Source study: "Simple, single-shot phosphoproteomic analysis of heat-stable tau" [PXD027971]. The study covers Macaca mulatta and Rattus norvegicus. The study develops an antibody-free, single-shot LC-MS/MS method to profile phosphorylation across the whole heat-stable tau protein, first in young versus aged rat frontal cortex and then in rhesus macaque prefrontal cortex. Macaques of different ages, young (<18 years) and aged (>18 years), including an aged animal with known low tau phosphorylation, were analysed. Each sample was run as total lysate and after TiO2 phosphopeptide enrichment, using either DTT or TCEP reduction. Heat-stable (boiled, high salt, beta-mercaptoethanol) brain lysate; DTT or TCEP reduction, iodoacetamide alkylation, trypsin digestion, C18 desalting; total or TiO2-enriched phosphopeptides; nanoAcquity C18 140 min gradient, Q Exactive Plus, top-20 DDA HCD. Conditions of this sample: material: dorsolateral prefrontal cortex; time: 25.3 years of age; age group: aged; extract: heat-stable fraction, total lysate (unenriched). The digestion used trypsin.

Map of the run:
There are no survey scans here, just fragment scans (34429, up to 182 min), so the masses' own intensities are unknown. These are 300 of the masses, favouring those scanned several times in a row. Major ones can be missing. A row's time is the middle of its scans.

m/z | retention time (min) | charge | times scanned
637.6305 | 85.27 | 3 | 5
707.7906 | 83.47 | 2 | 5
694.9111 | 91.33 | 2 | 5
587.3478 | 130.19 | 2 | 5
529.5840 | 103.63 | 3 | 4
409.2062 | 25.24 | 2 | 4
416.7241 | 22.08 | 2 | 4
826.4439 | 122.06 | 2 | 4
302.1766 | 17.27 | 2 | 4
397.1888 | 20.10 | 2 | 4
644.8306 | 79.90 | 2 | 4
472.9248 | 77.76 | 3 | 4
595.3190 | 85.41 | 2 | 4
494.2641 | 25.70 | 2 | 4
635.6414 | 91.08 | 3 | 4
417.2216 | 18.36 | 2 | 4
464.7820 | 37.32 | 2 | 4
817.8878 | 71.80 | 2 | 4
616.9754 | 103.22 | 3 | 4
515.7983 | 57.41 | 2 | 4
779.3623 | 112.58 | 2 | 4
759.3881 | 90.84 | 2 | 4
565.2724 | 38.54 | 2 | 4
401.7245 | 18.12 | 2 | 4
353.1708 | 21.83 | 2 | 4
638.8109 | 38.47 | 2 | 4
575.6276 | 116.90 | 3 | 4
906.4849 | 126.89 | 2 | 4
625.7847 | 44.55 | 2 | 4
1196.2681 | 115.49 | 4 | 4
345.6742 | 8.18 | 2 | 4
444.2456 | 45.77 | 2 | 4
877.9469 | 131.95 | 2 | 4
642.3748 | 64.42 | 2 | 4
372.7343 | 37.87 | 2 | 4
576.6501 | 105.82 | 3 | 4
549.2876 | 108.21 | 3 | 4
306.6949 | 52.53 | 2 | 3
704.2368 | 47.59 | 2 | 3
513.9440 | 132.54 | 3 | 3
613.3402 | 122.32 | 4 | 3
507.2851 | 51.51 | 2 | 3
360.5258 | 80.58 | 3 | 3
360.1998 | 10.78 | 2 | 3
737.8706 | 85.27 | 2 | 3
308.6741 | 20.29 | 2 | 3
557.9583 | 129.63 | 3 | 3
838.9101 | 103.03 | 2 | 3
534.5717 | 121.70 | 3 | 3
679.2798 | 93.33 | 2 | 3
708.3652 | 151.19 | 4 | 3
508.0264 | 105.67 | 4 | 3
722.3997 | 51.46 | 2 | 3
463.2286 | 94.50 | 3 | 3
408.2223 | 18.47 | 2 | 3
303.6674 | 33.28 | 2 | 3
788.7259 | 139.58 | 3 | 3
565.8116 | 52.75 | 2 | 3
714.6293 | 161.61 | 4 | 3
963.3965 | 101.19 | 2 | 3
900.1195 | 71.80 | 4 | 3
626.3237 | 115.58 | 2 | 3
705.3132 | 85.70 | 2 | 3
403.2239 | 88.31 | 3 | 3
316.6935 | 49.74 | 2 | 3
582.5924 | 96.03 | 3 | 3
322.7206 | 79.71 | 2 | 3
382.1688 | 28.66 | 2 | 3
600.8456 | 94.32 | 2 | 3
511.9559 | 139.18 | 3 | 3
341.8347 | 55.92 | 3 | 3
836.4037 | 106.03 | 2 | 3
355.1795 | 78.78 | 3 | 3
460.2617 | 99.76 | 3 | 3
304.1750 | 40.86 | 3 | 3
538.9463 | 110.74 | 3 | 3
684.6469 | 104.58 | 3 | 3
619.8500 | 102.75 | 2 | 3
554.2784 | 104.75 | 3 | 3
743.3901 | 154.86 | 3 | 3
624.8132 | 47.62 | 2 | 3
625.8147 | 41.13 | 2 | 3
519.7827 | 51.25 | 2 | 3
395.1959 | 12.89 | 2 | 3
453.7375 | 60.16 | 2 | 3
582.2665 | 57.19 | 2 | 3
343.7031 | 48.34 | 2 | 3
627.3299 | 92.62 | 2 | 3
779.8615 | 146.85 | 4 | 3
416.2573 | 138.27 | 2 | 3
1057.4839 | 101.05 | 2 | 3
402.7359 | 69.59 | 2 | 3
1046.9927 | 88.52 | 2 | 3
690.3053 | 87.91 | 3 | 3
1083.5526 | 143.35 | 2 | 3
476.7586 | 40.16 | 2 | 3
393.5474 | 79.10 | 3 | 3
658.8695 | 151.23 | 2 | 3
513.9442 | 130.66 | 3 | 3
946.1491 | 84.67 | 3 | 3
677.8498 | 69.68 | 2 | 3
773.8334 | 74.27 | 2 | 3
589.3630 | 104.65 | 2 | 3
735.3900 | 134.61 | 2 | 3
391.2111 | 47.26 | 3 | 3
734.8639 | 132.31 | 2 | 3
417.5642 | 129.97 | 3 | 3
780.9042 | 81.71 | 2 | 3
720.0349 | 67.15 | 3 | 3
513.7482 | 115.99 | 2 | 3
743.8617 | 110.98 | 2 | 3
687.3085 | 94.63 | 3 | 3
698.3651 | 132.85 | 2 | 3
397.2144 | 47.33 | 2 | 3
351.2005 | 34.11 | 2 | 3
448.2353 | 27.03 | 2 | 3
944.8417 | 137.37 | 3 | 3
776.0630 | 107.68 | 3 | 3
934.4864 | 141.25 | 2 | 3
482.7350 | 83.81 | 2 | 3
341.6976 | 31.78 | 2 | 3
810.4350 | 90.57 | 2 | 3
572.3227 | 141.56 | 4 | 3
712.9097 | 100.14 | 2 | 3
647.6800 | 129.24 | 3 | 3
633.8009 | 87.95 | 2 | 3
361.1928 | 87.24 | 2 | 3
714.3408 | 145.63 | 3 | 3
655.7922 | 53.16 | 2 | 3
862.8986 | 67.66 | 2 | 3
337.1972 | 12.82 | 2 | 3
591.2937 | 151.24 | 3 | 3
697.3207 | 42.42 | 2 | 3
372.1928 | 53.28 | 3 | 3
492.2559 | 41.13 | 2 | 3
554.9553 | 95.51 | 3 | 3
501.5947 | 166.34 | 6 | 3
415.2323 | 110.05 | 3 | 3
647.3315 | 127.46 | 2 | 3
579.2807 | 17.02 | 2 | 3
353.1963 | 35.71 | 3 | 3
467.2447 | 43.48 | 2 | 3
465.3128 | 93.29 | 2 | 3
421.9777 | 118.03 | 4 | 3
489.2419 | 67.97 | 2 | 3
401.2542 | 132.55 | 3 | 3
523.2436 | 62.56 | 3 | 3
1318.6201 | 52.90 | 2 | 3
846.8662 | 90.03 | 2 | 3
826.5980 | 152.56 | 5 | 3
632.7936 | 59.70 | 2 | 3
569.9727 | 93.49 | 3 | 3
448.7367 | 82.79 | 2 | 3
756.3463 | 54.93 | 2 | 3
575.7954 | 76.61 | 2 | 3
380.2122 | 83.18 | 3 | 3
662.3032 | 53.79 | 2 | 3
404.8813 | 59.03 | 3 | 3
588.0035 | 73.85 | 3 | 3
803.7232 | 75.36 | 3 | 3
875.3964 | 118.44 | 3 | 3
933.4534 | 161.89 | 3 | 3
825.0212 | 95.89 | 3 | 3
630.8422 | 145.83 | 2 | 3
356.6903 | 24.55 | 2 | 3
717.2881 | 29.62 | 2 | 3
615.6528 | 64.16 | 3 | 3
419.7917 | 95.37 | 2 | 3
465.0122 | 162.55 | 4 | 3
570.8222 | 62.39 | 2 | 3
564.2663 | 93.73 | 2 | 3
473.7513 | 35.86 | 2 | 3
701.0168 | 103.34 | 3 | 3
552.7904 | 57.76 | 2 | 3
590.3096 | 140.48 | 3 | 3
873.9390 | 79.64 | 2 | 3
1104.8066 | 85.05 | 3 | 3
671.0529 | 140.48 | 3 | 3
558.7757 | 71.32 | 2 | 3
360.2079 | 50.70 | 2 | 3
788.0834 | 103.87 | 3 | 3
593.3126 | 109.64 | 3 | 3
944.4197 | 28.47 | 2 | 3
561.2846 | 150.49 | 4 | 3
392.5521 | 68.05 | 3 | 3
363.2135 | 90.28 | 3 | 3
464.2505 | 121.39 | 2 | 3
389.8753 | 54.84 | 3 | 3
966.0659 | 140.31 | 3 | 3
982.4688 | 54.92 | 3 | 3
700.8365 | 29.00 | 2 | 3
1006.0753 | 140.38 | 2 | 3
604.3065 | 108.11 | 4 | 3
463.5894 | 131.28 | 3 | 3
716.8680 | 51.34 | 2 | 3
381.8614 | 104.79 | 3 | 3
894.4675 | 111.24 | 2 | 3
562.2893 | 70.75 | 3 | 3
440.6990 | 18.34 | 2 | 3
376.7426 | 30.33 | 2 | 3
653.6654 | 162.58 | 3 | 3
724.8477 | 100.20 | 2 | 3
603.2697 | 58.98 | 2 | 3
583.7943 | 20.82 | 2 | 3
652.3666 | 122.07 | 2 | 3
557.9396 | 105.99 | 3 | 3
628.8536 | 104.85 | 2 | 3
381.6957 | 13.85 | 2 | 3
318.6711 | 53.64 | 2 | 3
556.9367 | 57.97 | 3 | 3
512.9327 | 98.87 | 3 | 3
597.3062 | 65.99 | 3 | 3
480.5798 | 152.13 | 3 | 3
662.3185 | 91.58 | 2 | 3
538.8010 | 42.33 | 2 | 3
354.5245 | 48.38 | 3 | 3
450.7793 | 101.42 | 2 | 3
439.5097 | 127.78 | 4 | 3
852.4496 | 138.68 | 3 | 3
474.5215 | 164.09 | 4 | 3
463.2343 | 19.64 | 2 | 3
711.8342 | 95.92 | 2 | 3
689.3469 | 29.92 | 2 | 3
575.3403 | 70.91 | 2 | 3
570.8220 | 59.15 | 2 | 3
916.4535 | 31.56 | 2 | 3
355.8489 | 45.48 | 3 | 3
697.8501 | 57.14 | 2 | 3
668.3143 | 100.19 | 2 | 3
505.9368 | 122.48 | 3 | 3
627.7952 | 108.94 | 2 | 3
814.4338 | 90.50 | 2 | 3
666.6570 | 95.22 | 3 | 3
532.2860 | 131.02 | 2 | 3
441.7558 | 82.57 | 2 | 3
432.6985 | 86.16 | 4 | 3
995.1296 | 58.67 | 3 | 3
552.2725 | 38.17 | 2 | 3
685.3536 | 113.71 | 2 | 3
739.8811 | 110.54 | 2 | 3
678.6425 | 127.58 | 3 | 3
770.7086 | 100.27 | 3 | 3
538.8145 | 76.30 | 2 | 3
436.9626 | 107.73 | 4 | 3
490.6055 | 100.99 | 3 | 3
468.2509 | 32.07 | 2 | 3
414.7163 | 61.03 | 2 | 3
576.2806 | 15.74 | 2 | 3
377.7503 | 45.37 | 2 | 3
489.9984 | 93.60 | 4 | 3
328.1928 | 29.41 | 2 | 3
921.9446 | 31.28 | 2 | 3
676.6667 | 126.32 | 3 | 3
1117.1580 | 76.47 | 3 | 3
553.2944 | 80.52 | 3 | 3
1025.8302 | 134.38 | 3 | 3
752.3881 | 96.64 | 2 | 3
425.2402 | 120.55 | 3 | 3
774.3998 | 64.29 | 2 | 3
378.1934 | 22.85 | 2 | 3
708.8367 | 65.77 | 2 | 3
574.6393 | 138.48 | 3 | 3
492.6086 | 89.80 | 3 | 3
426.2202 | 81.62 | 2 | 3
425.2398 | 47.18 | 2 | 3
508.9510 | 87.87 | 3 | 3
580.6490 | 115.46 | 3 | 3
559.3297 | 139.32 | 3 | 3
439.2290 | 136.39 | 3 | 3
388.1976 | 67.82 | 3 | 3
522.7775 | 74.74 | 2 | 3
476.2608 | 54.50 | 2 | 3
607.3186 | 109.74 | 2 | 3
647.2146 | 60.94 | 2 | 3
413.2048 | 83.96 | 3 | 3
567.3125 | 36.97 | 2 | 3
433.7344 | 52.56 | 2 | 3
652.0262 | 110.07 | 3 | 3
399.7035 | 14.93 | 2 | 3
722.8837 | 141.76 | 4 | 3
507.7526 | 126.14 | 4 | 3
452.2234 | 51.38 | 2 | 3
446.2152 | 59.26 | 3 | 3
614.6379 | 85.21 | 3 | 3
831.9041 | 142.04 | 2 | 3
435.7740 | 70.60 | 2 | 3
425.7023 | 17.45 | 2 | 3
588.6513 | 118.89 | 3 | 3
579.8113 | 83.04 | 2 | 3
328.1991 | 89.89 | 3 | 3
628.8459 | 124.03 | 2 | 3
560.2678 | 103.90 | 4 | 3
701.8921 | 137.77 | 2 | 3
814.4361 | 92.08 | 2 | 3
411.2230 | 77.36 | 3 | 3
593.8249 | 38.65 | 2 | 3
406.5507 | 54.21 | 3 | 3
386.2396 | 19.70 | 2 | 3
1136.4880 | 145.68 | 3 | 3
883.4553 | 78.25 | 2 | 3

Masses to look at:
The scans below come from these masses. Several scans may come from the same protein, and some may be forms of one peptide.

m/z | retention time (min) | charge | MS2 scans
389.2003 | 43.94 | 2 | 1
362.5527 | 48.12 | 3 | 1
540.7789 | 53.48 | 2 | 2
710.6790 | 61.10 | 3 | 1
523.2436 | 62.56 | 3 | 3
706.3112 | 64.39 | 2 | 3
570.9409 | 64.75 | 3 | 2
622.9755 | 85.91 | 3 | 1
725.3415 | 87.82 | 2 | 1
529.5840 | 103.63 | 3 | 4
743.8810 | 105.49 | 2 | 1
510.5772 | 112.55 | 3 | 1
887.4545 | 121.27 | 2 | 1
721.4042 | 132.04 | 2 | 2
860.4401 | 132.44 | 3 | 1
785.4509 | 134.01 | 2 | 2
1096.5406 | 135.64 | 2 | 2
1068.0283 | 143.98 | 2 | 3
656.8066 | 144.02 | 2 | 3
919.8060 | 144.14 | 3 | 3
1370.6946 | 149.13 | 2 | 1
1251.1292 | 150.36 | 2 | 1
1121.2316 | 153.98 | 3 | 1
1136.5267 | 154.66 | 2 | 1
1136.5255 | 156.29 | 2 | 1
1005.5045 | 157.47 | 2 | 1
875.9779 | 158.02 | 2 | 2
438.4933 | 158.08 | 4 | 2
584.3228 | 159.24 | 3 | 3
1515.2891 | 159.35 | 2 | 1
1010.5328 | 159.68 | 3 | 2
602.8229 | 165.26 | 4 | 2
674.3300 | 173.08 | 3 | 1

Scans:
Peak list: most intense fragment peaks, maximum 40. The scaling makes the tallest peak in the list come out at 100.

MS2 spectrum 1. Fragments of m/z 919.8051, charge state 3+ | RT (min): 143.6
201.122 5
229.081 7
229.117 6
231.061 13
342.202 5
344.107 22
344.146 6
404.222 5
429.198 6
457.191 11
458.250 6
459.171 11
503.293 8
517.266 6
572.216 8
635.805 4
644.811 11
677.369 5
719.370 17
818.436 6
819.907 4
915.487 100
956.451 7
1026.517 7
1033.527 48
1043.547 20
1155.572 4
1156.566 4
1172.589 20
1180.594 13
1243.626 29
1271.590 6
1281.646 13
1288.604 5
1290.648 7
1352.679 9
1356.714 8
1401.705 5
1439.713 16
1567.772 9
Peptide: QKEVNENFAIDLIAEQPVSEVQTR (0.90)
Source protein: NADH dehydrogenase [ubiquinone] iron-sulfur protein 6, mitochondrial (EGK_16330, A0A8J8XJQ3)
Explained peaks: [(201.122, "int(EV-CO)"), (229.117, "int(EV)"), (342.202, "int(IDL)"), (404.222, "y3"), (458.250, "y8 2+"), (503.293, "y4"), (635.805, "b11-H2O 2+"), (644.811, "b11 2+"), (719.370, "y6"), (818.436, "y7"), (915.487, "y8"), (1026.517, "y9-NH3"), (1043.547, "y9"), (1155.572, "b10-H2O"), (1156.566, "b10-NH3"), (1172.589, "y10"), (1243.626, "y11"), (1271.590, "b11-NH3"), (1288.604, "b11"), (1356.714, "y12"), (1401.705, "b12")]

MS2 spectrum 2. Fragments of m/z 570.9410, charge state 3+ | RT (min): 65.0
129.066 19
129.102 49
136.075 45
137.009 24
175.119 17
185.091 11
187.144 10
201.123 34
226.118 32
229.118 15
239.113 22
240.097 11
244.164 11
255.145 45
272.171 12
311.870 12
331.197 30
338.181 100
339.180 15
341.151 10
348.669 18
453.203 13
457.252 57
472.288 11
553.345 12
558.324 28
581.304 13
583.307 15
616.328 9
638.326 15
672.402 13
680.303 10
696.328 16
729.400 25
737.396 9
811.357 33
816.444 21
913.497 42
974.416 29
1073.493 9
Peptide: ITHTGQVYDDKDYR (0.99)
Source protein: NADH dehydrogenase [ubiquinone] iron-sulfur protein 6, mitochondrial (EGK_16330, A0A8J8XJQ3)
Explained peaks: [(136.075, "immonium Y"), (175.119, "y1"), (187.144, "a2"), (338.181, "y2"), (348.669, "y5 2+"), (453.203, "y3"), (581.304, "y4"), (638.326, "b6"), (680.303, "y11 2+"), (696.328, "y5"), (737.396, "b7"), (811.357, "y6"), (974.416, "y7"), (1073.493, "y8")]

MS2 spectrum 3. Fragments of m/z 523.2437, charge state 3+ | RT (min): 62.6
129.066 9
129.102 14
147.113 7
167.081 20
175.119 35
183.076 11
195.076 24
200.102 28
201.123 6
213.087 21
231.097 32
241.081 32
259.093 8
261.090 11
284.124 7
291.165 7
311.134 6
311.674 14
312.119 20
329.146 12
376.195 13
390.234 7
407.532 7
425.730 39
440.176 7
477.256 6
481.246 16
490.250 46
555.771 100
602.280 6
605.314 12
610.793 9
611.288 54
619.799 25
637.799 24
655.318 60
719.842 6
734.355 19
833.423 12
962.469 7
Peptide: EEAQMEVEQYRR (0.99)
Source protein: V-type proton ATPase subunit G 2 (ATP6V1G2, Q5TM18)
Explained peaks: [(175.119, "y1"), (200.102, "int(AQ)"), (231.097, "a2"), (241.081, "b2-H2O"), (259.093, "b2"), (261.090, "int(ME)"), (311.134, "int(EAQ-H2O)"), (311.674, "y4 2+"), (312.119, "b3-H2O"), (329.146, "int(EAQ)"), (376.195, "y5 2+"), (425.730, "y6 2+"), (440.176, "b4-H2O"), (477.256, "y3-NH3"), (481.246, "y7-H2O 2+"), (490.250, "y7 2+"), (555.771, "y8 2+"), (605.314, "y4-NH3"), (610.793, "y9-H2O 2+"), (611.288, "y9-NH3 2+"), (619.799, "y9 2+"), (655.318, "y10 2+"), (719.842, "y11 2+"), (734.355, "y5-NH3"), (833.423, "y6-NH3"), (962.469, "y7-NH3")]

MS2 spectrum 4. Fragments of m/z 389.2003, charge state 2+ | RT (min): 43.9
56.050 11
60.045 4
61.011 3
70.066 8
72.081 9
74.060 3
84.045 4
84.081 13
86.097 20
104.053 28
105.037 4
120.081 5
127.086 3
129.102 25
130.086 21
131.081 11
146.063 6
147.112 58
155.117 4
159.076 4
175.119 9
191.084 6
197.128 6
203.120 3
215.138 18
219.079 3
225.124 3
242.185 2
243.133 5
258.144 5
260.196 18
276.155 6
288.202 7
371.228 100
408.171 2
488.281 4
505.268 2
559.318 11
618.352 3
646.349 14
Peptide: MSAAELR (0.99)
Source protein: Unconventional myosin-XVIIIa (MYO18A, A0A5F8A5T5)
Explained peaks: [(60.045, "immonium S"), (84.045, "immonium E-H2O"), (86.097, "immonium L/I"), (104.053, "immonium M"), (175.119, "y1"), (191.084, "a2"), (219.079, "b2"), (288.202, "y2"), (488.281, "y4"), (559.318, "y5"), (646.349, "y6")]

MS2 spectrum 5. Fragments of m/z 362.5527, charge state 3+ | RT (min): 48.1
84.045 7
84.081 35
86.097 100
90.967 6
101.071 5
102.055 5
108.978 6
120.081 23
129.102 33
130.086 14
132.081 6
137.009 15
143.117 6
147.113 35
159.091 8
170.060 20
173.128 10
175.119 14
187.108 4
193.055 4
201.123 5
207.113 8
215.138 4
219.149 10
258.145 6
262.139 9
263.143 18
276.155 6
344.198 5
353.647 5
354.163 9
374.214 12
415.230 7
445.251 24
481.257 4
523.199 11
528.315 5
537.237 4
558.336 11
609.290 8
Peptide: SKQAILAAQR (0.99)
Source protein: Endothelial differentiation-related factor 1 (Edf1, P69736, Rattus norvegicus)
Explained peaks: [(84.045, "immonium Q-NH3"), (84.081, "immonium K-NH3"), (86.097, "immonium L/I"), (101.071, "immonium Q"), (175.119, "y1"), (374.214, "y3"), (415.230, "b4"), (445.251, "y4"), (528.315, "b5"), (558.336, "y5")]

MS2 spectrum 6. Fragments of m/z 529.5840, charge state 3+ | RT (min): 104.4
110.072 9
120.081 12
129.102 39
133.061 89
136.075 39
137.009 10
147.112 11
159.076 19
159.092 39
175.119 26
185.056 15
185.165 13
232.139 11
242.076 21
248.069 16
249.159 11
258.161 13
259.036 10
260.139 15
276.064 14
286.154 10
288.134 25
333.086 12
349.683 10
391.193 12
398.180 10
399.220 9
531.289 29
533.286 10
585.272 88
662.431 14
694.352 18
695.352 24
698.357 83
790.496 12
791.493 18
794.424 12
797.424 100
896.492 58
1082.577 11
Peptide: DC[Carbamidomethyl]GATWVVLGHSER (0.99)
Source protein: Triosephosphate isomerase (TPI1, P15426)
Explained peaks: [(110.072, "immonium H"), (159.092, "immonium W"), (175.119, "y1"), (248.069, "a2"), (260.139, "int(TW-CO)"), (276.064, "b2"), (286.154, "y2-H2O"), (288.134, "int(TW)"), (333.086, "b3"), (349.683, "y6 2+"), (391.193, "y3"), (399.220, "y7 2+"), (585.272, "y5"), (698.357, "y6"), (797.424, "y7"), (896.492, "y8"), (1082.577, "y9")]

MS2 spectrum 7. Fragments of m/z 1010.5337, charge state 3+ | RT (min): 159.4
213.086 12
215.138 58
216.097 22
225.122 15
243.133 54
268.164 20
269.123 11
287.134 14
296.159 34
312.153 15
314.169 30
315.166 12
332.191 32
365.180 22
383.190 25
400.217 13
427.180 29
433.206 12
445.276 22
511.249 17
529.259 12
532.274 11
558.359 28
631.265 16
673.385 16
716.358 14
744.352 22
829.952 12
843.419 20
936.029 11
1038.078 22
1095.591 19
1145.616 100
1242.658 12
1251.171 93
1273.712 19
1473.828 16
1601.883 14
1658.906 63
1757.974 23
Peptide: ELASQPDVDGFLVGGASLKPEFVDIINAK (0.99)
Source protein: Triosephosphate isomerase (TPI1, P15426)
Explained peaks: [(213.086, "int(PD)"), (215.138, "a2"), (216.097, "int(SQ)"), (225.122, "b2-H2O"), (243.133, "b2"), (269.123, "int(ASQ-H2O)"), (287.134, "int(ASQ)"), (296.159, "b3-H2O"), (312.153, "int(PDV)"), (314.169, "b3"), (315.166, "y3-NH3"), (332.191, "y3"), (383.190, "b4-H2O"), (400.217, "int(LASQ)"), (427.180, "int(PDVD)"), (433.206, "int(DGFL)"), (445.276, "y4"), (511.249, "b5-H2O"), (529.259, "b5"), (558.359, "y5"), (631.265, "int(PDVDGF)"), (673.385, "y6"), (829.952, "y16 2+"), (936.029, "y18 2+"), (1038.078, "y20 2+"), (1095.591, "y21 2+"), (1145.616, "y10"), (1242.658, "y24-NH3 2+"), (1251.171, "y24 2+"), (1273.712, "y11"), (1473.828, "y13"), (1601.883, "y15"), (1658.906, "y16"), (1757.974, "y17")]

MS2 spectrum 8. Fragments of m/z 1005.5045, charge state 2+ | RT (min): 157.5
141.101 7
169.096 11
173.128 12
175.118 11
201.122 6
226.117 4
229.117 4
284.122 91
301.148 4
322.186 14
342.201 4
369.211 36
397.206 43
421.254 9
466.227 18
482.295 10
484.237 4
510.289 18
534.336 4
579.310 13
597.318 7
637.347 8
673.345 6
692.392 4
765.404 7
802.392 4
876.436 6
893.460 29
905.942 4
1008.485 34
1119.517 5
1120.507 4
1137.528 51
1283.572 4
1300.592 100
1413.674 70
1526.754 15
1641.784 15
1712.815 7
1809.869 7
Peptide: SLPADILYEDQQCLVFR (0.99)
Source protein: Histidine triad nucleotide binding protein 2 (HINT2, F7GRL0)
Explained peaks: [(141.101, "int(PA-CO)"), (169.096, "int(PA)"), (173.128, "a2"), (175.118, "y1"), (201.122, "b2"), (229.117, "int(DI)"), (284.122, "int(PAD)"), (322.186, "y2"), (342.201, "int(DIL)"), (369.211, "b4"), (397.206, "int(LPAD)"), (421.254, "y3"), (466.227, "b5-H2O"), (484.237, "b5"), (510.289, "int(PADIL)"), (534.336, "y4"), (579.310, "b6-H2O"), (597.318, "b6"), (637.347, "y5"), (692.392, "b7-H2O"), (765.404, "y6"), (876.436, "y7-NH3"), (893.460, "y7"), (1008.485, "y8"), (1119.517, "y9-H2O"), (1120.507, "y9-NH3"), (1137.528, "y9"), (1283.572, "y10-NH3"), (1300.592, "y10"), (1413.674, "y11"), (1526.754, "y12"), (1641.784, "y13"), (1712.815, "y14"), (1809.869, "y15")]

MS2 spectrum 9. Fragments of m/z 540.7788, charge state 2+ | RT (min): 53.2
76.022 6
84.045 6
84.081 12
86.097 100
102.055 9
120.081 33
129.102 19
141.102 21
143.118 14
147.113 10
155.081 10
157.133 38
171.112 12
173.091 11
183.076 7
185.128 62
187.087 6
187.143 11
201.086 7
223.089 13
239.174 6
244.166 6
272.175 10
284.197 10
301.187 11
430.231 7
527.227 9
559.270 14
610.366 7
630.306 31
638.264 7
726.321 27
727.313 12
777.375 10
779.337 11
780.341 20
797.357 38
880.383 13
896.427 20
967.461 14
Peptide: IAVAAQNCYK (0.99)
Source protein: Triosephosphate isomerase (TPI1, P15426)
Explained peaks: [(84.045, "immonium Q-NH3"), (84.081, "immonium K-NH3"), (86.097, "immonium L/I"), (129.102, "y1-H2O"), (143.118, "int(AV-CO)"), (147.113, "y1"), (157.133, "a2"), (171.112, "int(AV)"), (185.128, "b2"), (284.197, "b3"), (527.227, "y4"), (638.264, "y5-NH3"), (726.321, "y6"), (797.357, "y7"), (896.427, "y8"), (967.461, "y9")]

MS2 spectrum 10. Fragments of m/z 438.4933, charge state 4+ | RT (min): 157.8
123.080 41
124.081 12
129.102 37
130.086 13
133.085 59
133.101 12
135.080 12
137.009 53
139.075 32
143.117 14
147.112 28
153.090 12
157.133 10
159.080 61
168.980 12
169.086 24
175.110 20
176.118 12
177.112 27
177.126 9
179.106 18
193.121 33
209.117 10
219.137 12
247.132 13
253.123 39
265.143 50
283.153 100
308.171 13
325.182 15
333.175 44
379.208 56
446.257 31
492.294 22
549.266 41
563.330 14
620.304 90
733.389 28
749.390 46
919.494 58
Peptide: VAHALAEGLGVIACIGEK (0.99)
Source protein: Triosephosphate isomerase (TPI1, P15426)
Explained peaks: [(129.102, "y1-H2O"), (130.086, "y1-NH3"), (143.117, "a2"), (147.112, "y1"), (308.171, "b3"), (333.175, "y3"), (379.208, "b4"), (446.257, "y4"), (492.294, "b5"), (549.266, "y5"), (563.330, "b6"), (620.304, "y6"), (733.389, "y7"), (749.390, "b8"), (919.494, "b10")]

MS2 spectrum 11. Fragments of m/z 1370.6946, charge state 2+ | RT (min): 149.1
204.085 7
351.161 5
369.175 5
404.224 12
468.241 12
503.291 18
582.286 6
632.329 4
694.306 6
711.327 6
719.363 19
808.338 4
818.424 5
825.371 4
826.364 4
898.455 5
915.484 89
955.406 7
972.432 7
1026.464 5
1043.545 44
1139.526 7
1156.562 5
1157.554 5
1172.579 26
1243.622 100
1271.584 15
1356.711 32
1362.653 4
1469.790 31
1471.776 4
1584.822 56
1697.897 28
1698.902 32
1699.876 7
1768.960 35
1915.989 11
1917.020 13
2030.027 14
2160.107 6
Against scan 1, this peptide measures about 17.02 Da lighter. Shared peaks include that scan's y4, y6, y7, y8, y9, y10, y11 and y12. Shifted by that mass: scan 1's b11 to 1271.584.
Peptide: [Gln->pyro-Glu]-QKEVNENFAIDLIAEQPVSEVQTR (0.99)
Source protein: NADH dehydrogenase [ubiquinone] iron-sulfur protein 6, mitochondrial (EGK_16330, A0A8J8XJQ3)
Explained peaks: [(351.161, "b3-H2O"), (369.175, "b3"), (404.224, "y3"), (468.241, "b4"), (503.291, "y4"), (582.286, "b5"), (632.329, "y5"), (694.306, "b6-NH3"), (711.327, "b6"), (719.363, "y6"), (808.338, "b7-NH3"), (818.424, "y7"), (825.371, "b7"), (898.455, "y8-NH3"), (915.484, "y8"), (955.406, "b8-NH3"), (972.432, "b8"), (1026.464, "b9-NH3"), (1043.545, "y9"), (1139.526, "b10-NH3"), (1156.562, "b10"), (1172.579, "y10"), (1243.622, "y11"), (1271.584, "b11"), (1356.711, "y12"), (1469.790, "y13"), (1584.822, "y14"), (1697.897, "y15"), (1698.902, "y15 M+1"), (1768.960, "y16"), (1915.989, "y17"), (2030.027, "y18")]

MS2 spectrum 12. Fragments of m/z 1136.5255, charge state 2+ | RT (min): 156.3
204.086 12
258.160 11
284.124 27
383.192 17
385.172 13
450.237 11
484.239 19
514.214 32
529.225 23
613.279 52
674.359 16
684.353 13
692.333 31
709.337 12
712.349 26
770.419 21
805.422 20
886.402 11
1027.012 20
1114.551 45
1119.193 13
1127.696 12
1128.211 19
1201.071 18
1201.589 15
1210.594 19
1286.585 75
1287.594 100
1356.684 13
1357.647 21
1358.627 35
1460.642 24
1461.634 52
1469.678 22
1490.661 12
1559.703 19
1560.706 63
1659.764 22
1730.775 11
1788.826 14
Peptide: VPADTEVVC[Carbamidomethyl]APPTAY[Phospho]IDFAR (0.90)
Source protein: Triosephosphate isomerase (TPI1, P15426)
Explained peaks: [(284.124, "int(PAD)"), (383.192, "b4"), (385.172, "int(PADT)"), (484.239, "b5"), (514.214, "int(PADTE)"), (613.279, "b6"), (684.353, "a7"), (712.349, "b7"), (886.402, "y15-NH3 2+"), (1461.634, "y12"), (1560.706, "y13"), (1659.764, "y14"), (1788.826, "y15")]

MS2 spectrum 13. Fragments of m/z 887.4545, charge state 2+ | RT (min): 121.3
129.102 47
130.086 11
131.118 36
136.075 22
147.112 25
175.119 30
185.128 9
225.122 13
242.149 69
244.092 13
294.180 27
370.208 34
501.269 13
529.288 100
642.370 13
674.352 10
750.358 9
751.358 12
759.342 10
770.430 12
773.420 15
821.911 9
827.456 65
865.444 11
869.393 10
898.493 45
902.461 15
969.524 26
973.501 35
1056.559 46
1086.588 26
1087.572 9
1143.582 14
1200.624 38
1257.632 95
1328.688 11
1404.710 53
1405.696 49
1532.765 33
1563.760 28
Peptide: LQQFGGSSAAGGALPWAR (0.99)
Source protein: SH3 and multiple ankyrin repeat domains protein 1 (SHANK1, F7HHF0)
Explained peaks: [(175.119, "y1"), (185.128, "int(AL)"), (225.122, "b2-NH3"), (242.149, "b2"), (370.208, "b3"), (529.288, "y4"), (642.370, "y5"), (770.430, "y7"), (821.911, "y17-H2O 2+"), (827.456, "y8"), (898.493, "y9"), (969.524, "y10"), (1056.559, "y11"), (1143.582, "y12"), (1200.624, "y13"), (1257.632, "y14"), (1404.710, "y15"), (1532.765, "y16")]

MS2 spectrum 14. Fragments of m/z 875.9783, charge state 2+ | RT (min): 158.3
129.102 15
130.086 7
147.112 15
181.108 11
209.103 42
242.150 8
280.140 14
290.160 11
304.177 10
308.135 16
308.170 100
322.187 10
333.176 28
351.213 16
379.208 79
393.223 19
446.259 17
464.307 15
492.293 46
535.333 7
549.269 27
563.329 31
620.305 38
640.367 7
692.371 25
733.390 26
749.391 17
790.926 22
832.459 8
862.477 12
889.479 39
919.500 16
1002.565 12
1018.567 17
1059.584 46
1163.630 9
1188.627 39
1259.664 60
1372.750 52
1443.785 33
The same neutral mass as scan 10, in a different charge state. Shared peaks include that scan's b8, b10, y1, y3, y4, y5, y6 and y7.
Peptide: VAHALAEGLGVIACIGEK (0.99)
Source protein: Triosephosphate isomerase (TPI1, P15426)
Explained peaks: [(129.102, "y1-H2O"), (130.086, "y1-NH3"), (147.112, "y1"), (181.108, "int(AH-CO)"), (209.103, "int(AH)"), (280.140, "int(AHA)"), (290.160, "b3-H2O"), (308.170, "b3"), (322.187, "int(HAL)"), (333.176, "y3"), (351.213, "a4"), (379.208, "b4"), (393.223, "int(AHAL)"), (446.259, "y4"), (492.293, "b5"), (535.333, "a6"), (549.269, "y5"), (563.329, "b6"), (620.305, "y6"), (692.371, "b7"), (733.390, "y7"), (749.391, "b8"), (790.926, "y16 2+"), (832.459, "y8"), (862.477, "b9"), (889.479, "y9"), (919.500, "b10"), (1002.565, "y10"), (1018.567, "b11"), (1059.584, "y11"), (1188.627, "y12"), (1259.664, "y13"), (1372.750, "y14"), (1443.785, "y15")]

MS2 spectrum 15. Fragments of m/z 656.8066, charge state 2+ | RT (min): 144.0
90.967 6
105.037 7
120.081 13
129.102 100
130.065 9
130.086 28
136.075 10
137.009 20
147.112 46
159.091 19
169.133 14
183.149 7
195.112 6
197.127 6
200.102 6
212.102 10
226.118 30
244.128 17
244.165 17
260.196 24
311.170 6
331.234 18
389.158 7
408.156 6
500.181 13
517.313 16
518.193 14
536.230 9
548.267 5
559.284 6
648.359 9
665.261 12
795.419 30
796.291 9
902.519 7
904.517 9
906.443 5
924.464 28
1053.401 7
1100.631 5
Peptide: C[Carbamidomethyl]EDLFMGGQKK (0.55)
Source protein: Inactive tyrosine-protein kinase PRAG1 (PRAG1, F7HNW3), if the peptide is right
Explained peaks: [(120.081, "immonium F"), (129.102, "y1-H2O"), (130.086, "y1-NH3"), (147.112, "y1"), (500.181, "b4-H2O"), (517.313, "y5"), (518.193, "b4"), (648.359, "y6"), (665.261, "b5"), (795.419, "y7"), (796.291, "b6")]

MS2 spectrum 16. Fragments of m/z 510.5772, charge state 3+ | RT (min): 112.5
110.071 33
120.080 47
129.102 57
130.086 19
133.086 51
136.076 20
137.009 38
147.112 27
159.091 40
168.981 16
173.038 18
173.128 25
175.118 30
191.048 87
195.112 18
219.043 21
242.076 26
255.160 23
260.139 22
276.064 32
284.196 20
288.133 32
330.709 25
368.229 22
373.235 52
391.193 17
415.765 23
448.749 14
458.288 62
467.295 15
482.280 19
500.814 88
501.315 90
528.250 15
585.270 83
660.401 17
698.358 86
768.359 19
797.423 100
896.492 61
Compared with scan 6, the neutral mass is about 57.02 Da lighter. Recurring here: that scan's y1, y3, y5, y6, y7 and y8. Shifted by that mass: scan 6's b2 to 219.043, b3 to 276.064.
Peptide: DCGATWVVLGHSER (0.99)
Source protein: Triosephosphate isomerase (TPI1, P15426)
Explained peaks: [(110.071, "immonium H"), (159.091, "immonium W"), (175.118, "y1"), (191.048, "a2"), (219.043, "b2"), (260.139, "int(TW-CO)"), (276.064, "b3"), (288.133, "int(TW)"), (391.193, "y3"), (448.749, "y8 2+"), (528.250, "y4"), (585.270, "y5"), (698.358, "y6"), (797.423, "y7"), (896.492, "y8")]

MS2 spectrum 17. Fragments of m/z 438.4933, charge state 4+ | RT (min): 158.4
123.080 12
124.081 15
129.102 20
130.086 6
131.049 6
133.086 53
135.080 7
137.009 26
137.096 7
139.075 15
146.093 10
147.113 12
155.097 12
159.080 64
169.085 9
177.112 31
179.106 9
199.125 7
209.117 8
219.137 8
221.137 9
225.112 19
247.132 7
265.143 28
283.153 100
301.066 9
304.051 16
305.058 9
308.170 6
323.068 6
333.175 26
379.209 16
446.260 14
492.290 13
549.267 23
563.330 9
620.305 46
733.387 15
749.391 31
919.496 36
Same precursor as scan 10. The peaks in common include scan 10's b8, b10, y1, y3, y4, y5, y6 and y7.
Peptide: VAHALAEGLGVIACIGEK (0.99)
Source protein: Triosephosphate isomerase (TPI1, P15426)
Explained peaks: [(129.102, "y1-H2O"), (130.086, "y1-NH3"), (147.113, "y1"), (308.170, "b3"), (333.175, "y3"), (379.209, "b4"), (446.260, "y4"), (492.290, "b5"), (549.267, "y5"), (563.330, "b6"), (620.305, "y6"), (733.387, "y7"), (749.391, "b8"), (919.496, "b10")]

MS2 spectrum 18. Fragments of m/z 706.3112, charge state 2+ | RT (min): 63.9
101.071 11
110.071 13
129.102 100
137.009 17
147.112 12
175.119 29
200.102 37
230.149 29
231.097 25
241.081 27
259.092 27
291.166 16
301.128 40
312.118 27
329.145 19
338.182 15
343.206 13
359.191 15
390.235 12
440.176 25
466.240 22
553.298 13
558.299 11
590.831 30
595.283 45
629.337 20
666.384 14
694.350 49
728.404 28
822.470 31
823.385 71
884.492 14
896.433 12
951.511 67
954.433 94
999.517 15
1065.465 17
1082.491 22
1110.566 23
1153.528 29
Peptide: EEAQMEVEQYR (0.99)
Source protein: V-type proton ATPase subunit G 2 (ATP6V1G2, Q5TM18)
Explained peaks: [(101.071, "immonium Q"), (175.119, "y1"), (200.102, "int(AQ)"), (231.097, "a2"), (241.081, "b2-H2O"), (259.092, "b2"), (312.118, "b3-H2O"), (329.145, "int(EAQ)"), (338.182, "y2"), (440.176, "b4-H2O"), (466.240, "y3"), (595.283, "y4"), (694.350, "y5"), (823.385, "y6"), (954.433, "y7"), (1065.465, "y8-NH3"), (1082.491, "y8"), (1153.528, "y9")]

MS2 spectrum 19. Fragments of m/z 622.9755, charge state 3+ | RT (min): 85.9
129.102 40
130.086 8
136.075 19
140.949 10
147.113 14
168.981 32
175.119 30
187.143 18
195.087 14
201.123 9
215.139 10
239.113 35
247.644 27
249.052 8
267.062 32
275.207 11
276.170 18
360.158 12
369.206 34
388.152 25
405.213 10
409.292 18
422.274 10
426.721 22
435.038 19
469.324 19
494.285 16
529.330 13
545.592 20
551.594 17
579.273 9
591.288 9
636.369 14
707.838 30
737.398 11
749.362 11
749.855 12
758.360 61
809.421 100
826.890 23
Compared with scan 2, the neutral mass is about 156.10 Da heavier. The peaks in common include that scan's b7 and y1. Shifted by that mass, divided by the ion's charge: scan 2's y2 to 494.285 (y3 here), y5 2+ to 426.721 (y6 2+ here), y11 2+ to 758.360 (y12 2+ here).
Peptide: ITHTGQVYDDKDYRR (0.99)
Source protein: NADH dehydrogenase [ubiquinone] iron-sulfur protein 6, mitochondrial (EGK_16330, A0A8J8XJQ3)
Explained peaks: [(136.075, "immonium Y"), (175.119, "y1"), (187.143, "a2"), (215.139, "b2"), (247.644, "y3 2+"), (369.206, "b7 2+"), (426.721, "y6 2+"), (494.285, "y3"), (551.594, "y13 3+"), (707.838, "y11 2+"), (737.398, "b7"), (749.362, "y12-H2O 2+"), (749.855, "y12-NH3 2+"), (758.360, "y12 2+"), (826.890, "y13 2+")]

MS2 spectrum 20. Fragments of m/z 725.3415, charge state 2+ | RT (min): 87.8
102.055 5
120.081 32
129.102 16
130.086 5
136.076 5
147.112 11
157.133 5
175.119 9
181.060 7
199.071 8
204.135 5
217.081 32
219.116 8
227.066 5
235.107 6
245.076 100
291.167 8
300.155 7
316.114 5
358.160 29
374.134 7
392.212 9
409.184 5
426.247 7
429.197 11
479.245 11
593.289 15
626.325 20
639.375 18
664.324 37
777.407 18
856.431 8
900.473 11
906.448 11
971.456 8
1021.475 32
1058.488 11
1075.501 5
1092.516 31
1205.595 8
Peptide: DELADEIANSTSGK (0.99)
Source protein: Myosin-10 (MYH10, A0A5F7ZJP4)
Explained peaks: [(102.055, "immonium E"), (129.102, "y1-H2O"), (130.086, "y1-NH3"), (147.112, "y1"), (204.135, "y2"), (217.081, "a2"), (227.066, "b2-H2O"), (245.076, "b2"), (291.167, "y3"), (300.155, "int(LAD)"), (316.114, "int(ADE)"), (358.160, "b3"), (392.212, "y4"), (429.197, "b4"), (479.245, "y5"), (593.289, "y6"), (664.324, "y7"), (777.407, "y8"), (906.448, "y9"), (1021.475, "y10"), (1092.516, "y11"), (1205.595, "y12")]

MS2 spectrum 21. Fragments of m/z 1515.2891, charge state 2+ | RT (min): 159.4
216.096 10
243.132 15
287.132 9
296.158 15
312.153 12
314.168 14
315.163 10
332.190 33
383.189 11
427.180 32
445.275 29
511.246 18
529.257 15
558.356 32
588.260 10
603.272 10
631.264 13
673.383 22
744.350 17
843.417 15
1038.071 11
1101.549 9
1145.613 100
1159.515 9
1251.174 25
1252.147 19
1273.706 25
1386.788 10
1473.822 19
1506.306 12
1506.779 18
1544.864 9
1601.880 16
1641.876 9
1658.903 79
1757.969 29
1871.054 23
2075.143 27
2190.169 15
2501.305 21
The same neutral mass as scan 7, at another charge and at about the same time. Recurring here: that scan's y6, y10, y11, y13, y15, y16, y17 and y20 2+.
Peptide: ELASQPDVDGFLVGGASLKPEFVDIINAK (0.99)
Source protein: Triosephosphate isomerase (TPI1, P15426)
Explained peaks: [(216.096, "int(SQ)"), (243.132, "b2"), (287.132, "int(ASQ)"), (296.158, "b3-H2O"), (312.153, "int(PDV)"), (314.168, "b3"), (315.163, "y3-NH3"), (332.190, "y3"), (383.189, "b4-H2O"), (427.180, "int(PDVD)"), (445.275, "y4"), (511.246, "b5-H2O"), (529.257, "b5"), (558.356, "y5"), (588.260, "int(PEFVD)"), (631.264, "int(PDVDGF)"), (673.383, "y6"), (1038.071, "y20 2+"), (1145.613, "y10"), (1159.515, "b11"), (1273.706, "y11"), (1386.788, "y12"), (1473.822, "y13"), (1506.779, "p-NH3 2+"), (1544.864, "y14"), (1601.880, "y15"), (1641.876, "y16-NH3"), (1658.903, "y16"), (1757.969, "y17"), (1871.054, "y18"), (2075.143, "y20"), (2190.169, "y21"), (2501.305, "y24")]

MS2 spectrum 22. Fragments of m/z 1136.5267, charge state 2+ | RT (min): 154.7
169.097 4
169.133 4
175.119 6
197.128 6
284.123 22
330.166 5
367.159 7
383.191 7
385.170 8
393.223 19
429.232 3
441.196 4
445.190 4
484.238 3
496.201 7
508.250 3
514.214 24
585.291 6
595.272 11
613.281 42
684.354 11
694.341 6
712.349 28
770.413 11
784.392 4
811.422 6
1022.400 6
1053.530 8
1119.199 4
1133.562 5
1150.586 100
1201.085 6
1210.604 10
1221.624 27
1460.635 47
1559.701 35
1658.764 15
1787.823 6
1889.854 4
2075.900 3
Peptide: VPADT[Phospho]EVVC[Carbamidomethyl]APPTAYIDFAR (0.98)
Source protein: Triosephosphate isomerase (TPI1, P15426)
Explained peaks: [(169.133, "a2"), (175.119, "y1"), (197.128, "b2"), (284.123, "int(PAD)"), (383.191, "b4"), (393.223, "y3"), (508.250, "y4"), (595.272, "b6-H3PO4"), (694.341, "b7-H3PO4"), (784.392, "y6"), (1053.530, "y9"), (1133.562, "y10-NH3"), (1150.586, "y10"), (1221.624, "y11"), (1889.854, "y16"), (2075.900, "y18")]

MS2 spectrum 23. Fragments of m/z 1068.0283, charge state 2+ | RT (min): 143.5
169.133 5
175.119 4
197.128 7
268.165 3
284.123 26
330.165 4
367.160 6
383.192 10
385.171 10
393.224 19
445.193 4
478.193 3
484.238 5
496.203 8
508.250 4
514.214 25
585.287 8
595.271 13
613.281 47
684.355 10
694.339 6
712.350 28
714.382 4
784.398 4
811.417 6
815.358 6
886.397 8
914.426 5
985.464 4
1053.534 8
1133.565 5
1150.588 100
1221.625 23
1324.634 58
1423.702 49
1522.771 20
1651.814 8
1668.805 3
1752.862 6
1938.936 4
Against scan 12, the neutral mass is about 136.99 Da lighter. Shared peaks include scan 12's b4, b5, b6 and b7. Shifted by that mass: that scan's y12 to 1324.634, y13 to 1423.702, y14 to 1522.771, y15 to 1651.814.
Peptide: VPADTEVVCAPPTAYIDFAR (0.99)
Source protein: Triosephosphate isomerase (TPI1, P15426)
Explained peaks: [(169.133, "a2"), (175.119, "y1"), (197.128, "b2"), (268.165, "b3"), (284.123, "int(PAD)"), (330.165, "int(TEV)"), (383.192, "b4"), (385.171, "int(PADT)"), (393.224, "y3"), (445.193, "int(DTEV)"), (484.238, "b5"), (508.250, "y4"), (514.214, "int(PADTE)"), (585.287, "a6"), (595.271, "b6-H2O"), (613.281, "b6"), (684.355, "a7"), (694.339, "b7-H2O"), (712.350, "b7"), (784.398, "y6"), (811.417, "b8"), (914.426, "b9"), (985.464, "b10"), (1053.534, "y9"), (1133.565, "y10-NH3"), (1150.588, "y10"), (1221.625, "y11"), (1324.634, "y12"), (1423.702, "y13"), (1522.771, "y14"), (1651.814, "y15"), (1752.862, "y16"), (1938.936, "y18")]

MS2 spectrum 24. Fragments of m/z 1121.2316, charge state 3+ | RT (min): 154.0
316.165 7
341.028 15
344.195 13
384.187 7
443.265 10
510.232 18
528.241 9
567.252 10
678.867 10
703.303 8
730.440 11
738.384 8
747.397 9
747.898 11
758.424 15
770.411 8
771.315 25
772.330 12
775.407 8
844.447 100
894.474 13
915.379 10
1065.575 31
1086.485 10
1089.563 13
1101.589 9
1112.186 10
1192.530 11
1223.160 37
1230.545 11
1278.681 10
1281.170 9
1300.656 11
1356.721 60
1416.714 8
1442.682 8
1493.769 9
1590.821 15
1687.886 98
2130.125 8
Peptide: GSPTGGAGGSADPFAPVFVPPHPGISGGLGGALSGASR isolated at M+2 (0.60)
Source protein: SH3 and multiple ankyrin repeat domains protein 1 (SHANK1, F7HHF0), if the peptide is right
Explained peaks: [(316.165, "y3-NH3"), (344.195, "int(PVF)"), (384.187, "int(PTGGA)"), (443.265, "int(PVFV)"), (510.232, "b7-H2O"), (528.241, "b7"), (567.252, "b8-H2O"), (678.867, "y16 2+"), (738.384, "y17-H2O 2+"), (747.397, "y17 2+"), (747.898, "y17 2+ M+1"), (775.407, "y9"), (844.447, "y19 2+"), (915.379, "b12"), (1065.575, "y23 2+"), (1089.563, "y13"), (1223.160, "y26 2+"), (1230.545, "b15"), (1356.721, "y16"), (1416.714, "y31 2+"), (1493.769, "y17"), (1590.821, "y18"), (1687.886, "y19"), (2130.125, "y23")]

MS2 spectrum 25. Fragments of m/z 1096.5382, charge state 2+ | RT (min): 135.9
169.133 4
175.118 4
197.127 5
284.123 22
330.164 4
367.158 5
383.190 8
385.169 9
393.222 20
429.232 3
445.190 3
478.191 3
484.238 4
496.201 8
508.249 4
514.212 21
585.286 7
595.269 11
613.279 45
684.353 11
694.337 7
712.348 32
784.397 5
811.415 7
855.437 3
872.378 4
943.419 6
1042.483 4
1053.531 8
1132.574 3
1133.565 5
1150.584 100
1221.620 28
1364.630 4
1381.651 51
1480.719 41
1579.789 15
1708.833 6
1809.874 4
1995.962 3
Compared with scan 23, this peptide measures about 57.02 Da heavier. The peaks in common include scan 23's b8, y1, y3, y4, y6, y9, y10 and y11. Shifted by that mass: scan 23's b10 to 1042.483, y12 to 1381.651, y13 to 1480.719, y14 to 1579.789, y15 to 1708.833.
Peptide: VPADTEVVC[Carbamidomethyl]APPTAYIDFAR (0.99)
Source protein: Triosephosphate isomerase (TPI1, P15426)
Explained peaks: [(169.133, "a2"), (175.118, "y1"), (197.127, "b2"), (284.123, "int(PAD)"), (330.164, "int(TEV)"), (383.190, "b4"), (385.169, "int(PADT)"), (393.222, "y3"), (429.232, "int(TEVV)"), (445.190, "int(DTEV)"), (484.238, "b5"), (508.249, "y4"), (514.212, "int(PADTE)"), (585.286, "a6"), (595.269, "b6-H2O"), (613.279, "b6"), (684.353, "a7"), (694.337, "b7-H2O"), (712.348, "b7"), (784.397, "y6"), (811.415, "b8"), (855.437, "y7"), (1042.483, "b10"), (1053.531, "y9"), (1132.574, "y10-H2O"), (1133.565, "y10-NH3"), (1150.584, "y10"), (1221.620, "y11"), (1364.630, "y12-NH3"), (1381.651, "y12"), (1480.719, "y13"), (1579.789, "y14"), (1708.833, "y15"), (1809.874, "y16")]

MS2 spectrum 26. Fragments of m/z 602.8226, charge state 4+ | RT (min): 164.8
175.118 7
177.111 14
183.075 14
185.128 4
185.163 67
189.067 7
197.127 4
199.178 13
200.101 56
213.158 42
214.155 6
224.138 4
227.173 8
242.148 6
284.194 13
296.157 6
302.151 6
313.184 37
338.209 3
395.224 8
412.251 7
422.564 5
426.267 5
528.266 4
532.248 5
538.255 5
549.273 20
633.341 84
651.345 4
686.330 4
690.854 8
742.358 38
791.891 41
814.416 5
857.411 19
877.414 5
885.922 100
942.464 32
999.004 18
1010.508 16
Peptide: VLAQLLGMVCDVRPQVHPNYR (0.99)
Source protein: V-type proton ATPase subunit G 2 (ATP6V1G2, Q5TM18)
Explained peaks: [(175.118, "y1"), (185.128, "int(LA)"), (185.163, "a2"), (189.067, "int(GM)"), (199.178, "int(LL-CO)"), (200.101, "int(AQ)"), (213.158, "b2"), (214.155, "int(QL-CO)"), (227.173, "int(LL)"), (242.148, "int(QL)"), (284.194, "b3"), (302.151, "int(LGM)"), (313.184, "int(LAQ)"), (395.224, "b4-NH3"), (412.251, "b4"), (422.564, "y10 3+"), (426.267, "int(LAQL)"), (528.266, "y13 3+"), (532.248, "y4-NH3"), (549.273, "y4"), (633.341, "y10 2+"), (686.330, "y5"), (690.854, "y11 2+"), (742.358, "y12 2+"), (791.891, "y13 2+"), (857.411, "y14 2+"), (877.414, "y15-NH3 2+"), (885.922, "y15 2+"), (942.464, "y16 2+"), (999.004, "y17 2+"), (1010.508, "y8")]

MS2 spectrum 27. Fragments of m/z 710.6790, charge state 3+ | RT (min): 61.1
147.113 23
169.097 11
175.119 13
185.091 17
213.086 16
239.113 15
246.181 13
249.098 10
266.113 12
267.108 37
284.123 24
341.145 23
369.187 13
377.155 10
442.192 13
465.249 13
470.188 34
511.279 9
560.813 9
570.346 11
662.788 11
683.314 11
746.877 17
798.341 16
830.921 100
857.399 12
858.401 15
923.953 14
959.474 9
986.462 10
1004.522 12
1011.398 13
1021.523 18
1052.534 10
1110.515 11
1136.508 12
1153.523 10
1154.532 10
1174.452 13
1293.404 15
Peptide: unidentified

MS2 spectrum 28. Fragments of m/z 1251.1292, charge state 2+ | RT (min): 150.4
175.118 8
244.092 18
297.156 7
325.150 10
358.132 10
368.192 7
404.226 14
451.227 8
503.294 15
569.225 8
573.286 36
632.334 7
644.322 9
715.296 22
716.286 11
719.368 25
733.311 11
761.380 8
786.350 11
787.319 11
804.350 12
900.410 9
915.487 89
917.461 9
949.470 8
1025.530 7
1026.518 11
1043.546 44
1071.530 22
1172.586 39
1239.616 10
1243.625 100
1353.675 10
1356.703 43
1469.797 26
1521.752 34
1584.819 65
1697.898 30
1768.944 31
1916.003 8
Against scan 1, this peptide measures about 256.15 Da lighter. The peaks in common include that scan's y3, y4, y6, y8, y9, y10, y11 and y12.
Peptide: EVNENFAIDLIAEQPVSEVQTR (0.99)
Source protein: NADH dehydrogenase [ubiquinone] iron-sulfur protein 6, mitochondrial (EGK_16330, A0A8J8XJQ3)
Explained peaks: [(175.118, "y1"), (244.092, "int(NE)"), (325.150, "b3-H2O"), (358.132, "int(NEN)"), (404.226, "y3"), (503.294, "y4"), (569.225, "b5-NH3"), (632.334, "y5"), (715.296, "b6-H2O"), (716.286, "b6-NH3"), (719.368, "y6"), (733.311, "b6"), (786.350, "b7-H2O"), (787.319, "b7-NH3"), (804.350, "b7"), (900.410, "b8-NH3"), (915.487, "y8"), (1025.530, "y9-H2O"), (1026.518, "y9-NH3"), (1043.546, "y9"), (1071.530, "y19-NH3 2+"), (1172.586, "y10"), (1243.625, "y11"), (1356.703, "y12"), (1469.797, "y13"), (1584.819, "y14"), (1697.898, "y15"), (1768.944, "y16"), (1916.003, "y17")]

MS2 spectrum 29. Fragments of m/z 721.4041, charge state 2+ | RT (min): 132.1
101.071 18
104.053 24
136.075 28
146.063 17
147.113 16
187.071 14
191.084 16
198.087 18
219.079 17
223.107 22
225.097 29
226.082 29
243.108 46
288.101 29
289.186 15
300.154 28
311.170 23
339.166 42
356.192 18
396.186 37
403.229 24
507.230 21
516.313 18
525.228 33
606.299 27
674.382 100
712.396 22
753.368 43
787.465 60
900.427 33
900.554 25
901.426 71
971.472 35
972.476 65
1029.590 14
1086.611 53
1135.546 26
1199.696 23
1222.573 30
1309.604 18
Peptide: QNLGELIGTLNAAK (0.99)
Source protein: Triosephosphate isomerase (TPI1, P15426)
Explained peaks: [(101.071, "a1"), (147.113, "y1"), (187.071, "int(GE)"), (225.097, "b2-H2O"), (226.082, "b2-NH3"), (243.108, "b2"), (289.186, "y3"), (300.154, "int(LGE)"), (339.166, "b3-NH3"), (356.192, "b3"), (396.186, "b4-NH3"), (403.229, "y4"), (516.313, "y5"), (525.228, "b5-NH3"), (674.382, "y7"), (712.396, "p-H2O 2+"), (787.465, "y8"), (900.554, "y9"), (1029.590, "y10"), (1086.611, "y11"), (1199.696, "y12")]

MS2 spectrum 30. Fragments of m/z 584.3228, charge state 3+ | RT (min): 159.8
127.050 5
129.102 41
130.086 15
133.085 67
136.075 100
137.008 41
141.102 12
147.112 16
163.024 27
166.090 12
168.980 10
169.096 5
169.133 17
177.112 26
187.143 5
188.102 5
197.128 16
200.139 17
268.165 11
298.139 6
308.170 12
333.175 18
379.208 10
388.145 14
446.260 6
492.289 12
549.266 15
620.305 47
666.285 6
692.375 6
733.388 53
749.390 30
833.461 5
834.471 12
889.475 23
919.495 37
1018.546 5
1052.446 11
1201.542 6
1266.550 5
The same neutral mass as scan 10, in a different charge state, but 2 min later. Recurring here: scan 10's b8, b10, y1, y3, y4, y5, y6 and y7.
Peptide: VAHALAEGLGVIACIGEK (0.99)
Source protein: Triosephosphate isomerase (TPI1, P15426)
Explained peaks: [(129.102, "y1-H2O"), (130.086, "y1-NH3"), (147.112, "y1"), (308.170, "b3"), (333.175, "y3"), (379.208, "b4"), (446.260, "y4"), (492.289, "b5"), (549.266, "y5"), (620.305, "y6"), (692.375, "b7"), (733.388, "y7"), (749.390, "b8"), (889.475, "y9"), (919.495, "b10")]

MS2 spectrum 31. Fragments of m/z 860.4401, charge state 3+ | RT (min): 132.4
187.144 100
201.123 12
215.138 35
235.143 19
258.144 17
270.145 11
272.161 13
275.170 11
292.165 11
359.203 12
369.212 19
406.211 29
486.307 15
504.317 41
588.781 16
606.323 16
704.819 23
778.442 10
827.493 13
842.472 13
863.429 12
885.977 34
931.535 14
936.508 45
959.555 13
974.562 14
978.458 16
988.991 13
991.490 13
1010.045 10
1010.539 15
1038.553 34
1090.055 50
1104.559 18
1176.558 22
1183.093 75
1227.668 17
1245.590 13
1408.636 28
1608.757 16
Peptide: TLGECGFTSQTARPQAPATVGLAFR (0.90)
Source protein: Elongin-B (Elob, P62870, Rattus norvegicus)
Explained peaks: [(187.144, "a2"), (201.123, "int(TV)"), (215.138, "b2"), (258.144, "int(TVG)"), (270.145, "int(PAT)"), (272.161, "b3"), (369.212, "int(PATV)"), (778.442, "y15 2+"), (842.472, "y16 2+"), (885.977, "y17 2+"), (931.535, "y9"), (936.508, "y18 2+"), (1010.045, "y19 2+"), (1010.539, "y19 2+ M+1"), (1038.553, "y20 2+"), (1090.055, "y21 2+"), (1183.093, "y23 2+"), (1227.668, "y12")]

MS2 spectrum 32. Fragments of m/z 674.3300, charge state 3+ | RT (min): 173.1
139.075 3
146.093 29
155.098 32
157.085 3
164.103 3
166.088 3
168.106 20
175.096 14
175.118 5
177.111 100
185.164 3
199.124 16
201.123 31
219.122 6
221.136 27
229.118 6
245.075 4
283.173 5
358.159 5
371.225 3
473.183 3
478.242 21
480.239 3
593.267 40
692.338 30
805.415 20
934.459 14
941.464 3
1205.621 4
Peptide: DIEDELTTGLELVDSCIR (0.99)
Source protein: Catenin delta 2 (CTNND2, F7F975)
Explained peaks: [(175.118, "y1"), (201.123, "a2"), (229.118, "b2"), (358.159, "b3"), (473.183, "b4"), (478.242, "y4"), (593.267, "y5"), (692.338, "y6"), (805.415, "y7"), (934.459, "y8"), (1205.621, "y11")]

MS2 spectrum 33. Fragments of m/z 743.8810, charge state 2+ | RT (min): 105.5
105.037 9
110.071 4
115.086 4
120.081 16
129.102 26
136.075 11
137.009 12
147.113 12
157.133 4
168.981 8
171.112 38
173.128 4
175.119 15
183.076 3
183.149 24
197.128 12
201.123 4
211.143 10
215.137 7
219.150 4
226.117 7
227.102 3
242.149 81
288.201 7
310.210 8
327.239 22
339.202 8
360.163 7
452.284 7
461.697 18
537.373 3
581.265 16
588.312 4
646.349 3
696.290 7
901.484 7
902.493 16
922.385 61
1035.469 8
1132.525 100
Peptide: LGALPLPEDNYER (0.99)
Source protein: Protocadherin 7 (PCDH7, I2CUP1)
Explained peaks: [(136.075, "immonium Y"), (171.112, "b2"), (175.119, "y1"), (183.149, "int(LP-CO)"), (211.143, "int(LP)"), (227.102, "int(PE)"), (242.149, "b3"), (339.202, "int(GALP)"), (452.284, "b5"), (461.697, "y7 2+"), (581.265, "y4"), (696.290, "y5"), (922.385, "y7"), (1035.469, "y8"), (1132.525, "y9")]

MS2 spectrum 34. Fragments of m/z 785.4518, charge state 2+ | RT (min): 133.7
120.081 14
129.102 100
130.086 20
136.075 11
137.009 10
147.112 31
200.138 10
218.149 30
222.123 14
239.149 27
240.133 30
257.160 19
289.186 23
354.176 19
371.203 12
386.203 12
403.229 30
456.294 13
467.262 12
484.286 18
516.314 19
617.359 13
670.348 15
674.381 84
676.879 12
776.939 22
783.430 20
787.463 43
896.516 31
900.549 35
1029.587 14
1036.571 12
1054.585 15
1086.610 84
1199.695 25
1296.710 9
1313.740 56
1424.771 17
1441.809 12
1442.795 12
Against scan 29, this peptide measures about 128.10 Da heavier. The peaks in common include scan 29's y4, y5, y7, y8, y9, y10, y11 and y12. Moved by the same mass: scan 29's b2 to 371.203 (b3 here), b3 to 484.286 (b4 here).
Peptide: KQNLGELIGTLNAAK (0.99)
Source protein: Triosephosphate isomerase (TPI1, P15426)
Explained peaks: [(129.102, "y1-H2O"), (130.086, "y1-NH3"), (147.112, "y1"), (200.138, "y2-H2O"), (218.149, "y2"), (239.149, "b2-H2O"), (240.133, "b2-NH3"), (257.160, "b2"), (289.186, "y3"), (354.176, "b3-NH3"), (371.203, "b3"), (386.203, "y4-NH3"), (403.229, "y4"), (456.294, "a4"), (467.262, "b4-NH3"), (484.286, "b4"), (516.314, "y5"), (617.359, "y6"), (670.348, "b6"), (674.381, "y7"), (676.879, "b13 2+"), (776.939, "p-NH3 2+"), (783.430, "b7"), (787.463, "y8"), (896.516, "b8"), (900.549, "y9"), (1029.587, "y10"), (1036.571, "b10-H2O"), (1054.585, "b10"), (1086.610, "y11"), (1199.695, "y12"), (1296.710, "y13-NH3"), (1313.740, "y13"), (1424.771, "y14-NH3")]

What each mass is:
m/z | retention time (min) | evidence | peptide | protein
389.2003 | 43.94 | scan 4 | MSAAELR | MYO18A
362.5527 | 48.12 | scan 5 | SKQAILAAQR | Edf1
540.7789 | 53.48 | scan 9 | IAVAAQNCYK | TPI1
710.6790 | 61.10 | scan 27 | unassigned | -
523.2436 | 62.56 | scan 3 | EEAQMEVEQYRR | ATP6V1G2
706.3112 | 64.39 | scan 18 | EEAQMEVEQYR | ATP6V1G2
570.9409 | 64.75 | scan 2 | ITHTGQVYDDKDYR | NADH dehydrogenase [ubiquinone] iron-sulfur protein 6, mitochondrial (A0A8J8XJQ3)
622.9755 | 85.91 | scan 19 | ITHTGQVYDDKDYRR | NADH dehydrogenase [ubiquinone] iron-sulfur protein 6, mitochondrial (A0A8J8XJQ3)
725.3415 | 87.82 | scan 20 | DELADEIANSTSGK | MYH10
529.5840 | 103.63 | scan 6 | DC[Carbamidomethyl]GATWVVLGHSER | TPI1
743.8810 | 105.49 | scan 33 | LGALPLPEDNYER | PCDH7
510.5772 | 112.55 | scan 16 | DCGATWVVLGHSER | TPI1
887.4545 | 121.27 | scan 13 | LQQFGGSSAAGGALPWAR | SHANK1
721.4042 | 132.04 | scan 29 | QNLGELIGTLNAAK | TPI1
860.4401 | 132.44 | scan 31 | TLGECGFTSQTARPQAPATVGLAFR | Elob
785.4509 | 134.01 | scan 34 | KQNLGELIGTLNAAK | TPI1
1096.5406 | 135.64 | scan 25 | VPADTEVVC[Carbamidomethyl]APPTAYIDFAR | TPI1
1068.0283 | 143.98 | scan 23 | VPADTEVVCAPPTAYIDFAR | TPI1
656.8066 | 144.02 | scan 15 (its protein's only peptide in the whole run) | C[Carbamidomethyl]EDLFMGGQKK (uncertain) | PRAG1, if the peptide is right (rests on one peptide)
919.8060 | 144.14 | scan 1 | QKEVNENFAIDLIAEQPVSEVQTR | NADH dehydrogenase [ubiquinone] iron-sulfur protein 6, mitochondrial (A0A8J8XJQ3)
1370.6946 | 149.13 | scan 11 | [Gln->pyro-Glu]-QKEVNENFAIDLIAEQPVSEVQTR | NADH dehydrogenase [ubiquinone] iron-sulfur protein 6, mitochondrial (A0A8J8XJQ3)
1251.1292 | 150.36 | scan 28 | EVNENFAIDLIAEQPVSEVQTR | NADH dehydrogenase [ubiquinone] iron-sulfur protein 6, mitochondrial (A0A8J8XJQ3)
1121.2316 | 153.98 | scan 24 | GSPTGGAGGSADPFAPVFVPPHPGISGGLGGALSGASR isolated at M+2 (uncertain) | SHANK1, if the peptide is right
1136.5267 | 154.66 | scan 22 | VPADT[Phospho]EVVC[Carbamidomethyl]APPTAYIDFAR | TPI1
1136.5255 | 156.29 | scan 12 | VPADTEVVC[Carbamidomethyl]APPTAY[Phospho]IDFAR | TPI1
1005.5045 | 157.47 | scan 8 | SLPADILYEDQQCLVFR | HINT2
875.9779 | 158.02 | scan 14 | VAHALAEGLGVIACIGEK | TPI1
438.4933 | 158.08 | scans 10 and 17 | VAHALAEGLGVIACIGEK | TPI1
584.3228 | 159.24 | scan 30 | VAHALAEGLGVIACIGEK | TPI1
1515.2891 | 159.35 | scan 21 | ELASQPDVDGFLVGGASLKPEFVDIINAK | TPI1
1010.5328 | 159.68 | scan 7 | ELASQPDVDGFLVGGASLKPEFVDIINAK | TPI1
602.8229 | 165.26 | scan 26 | VLAQLLGMVCDVRPQVHPNYR | ATP6V1G2
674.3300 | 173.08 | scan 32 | DIEDELTTGLELVDSCIR | CTNND2

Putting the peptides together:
- Scans 1, 2, 11, 19 and 28: 4 peptides of NADH dehydrogenase [ubiquinone] iron-sulfur protein 6, mitochondrial (EGK_16330, A0A8J8XJQ3). These scans cover residues 39-53 and 60-83 of its 124 residues.
- Scans 3, 18 and 26: 3 peptides of V-type proton ATPase subunit G 2 (ATP6V1G2, Q5TM18). These scans cover residues 38-49 and 95-115 of its 118 residues.
- Scans 6, 7, 9, 10, 12, 14, 16, 17, 21, 22, 23, 25, 29, 30 and 34: 7 peptides of Triosephosphate isomerase (TPI1, P15426). These scans cover residues 19-53, 60-69, 86-99, 114-131 and 220-248 of its 249 residues.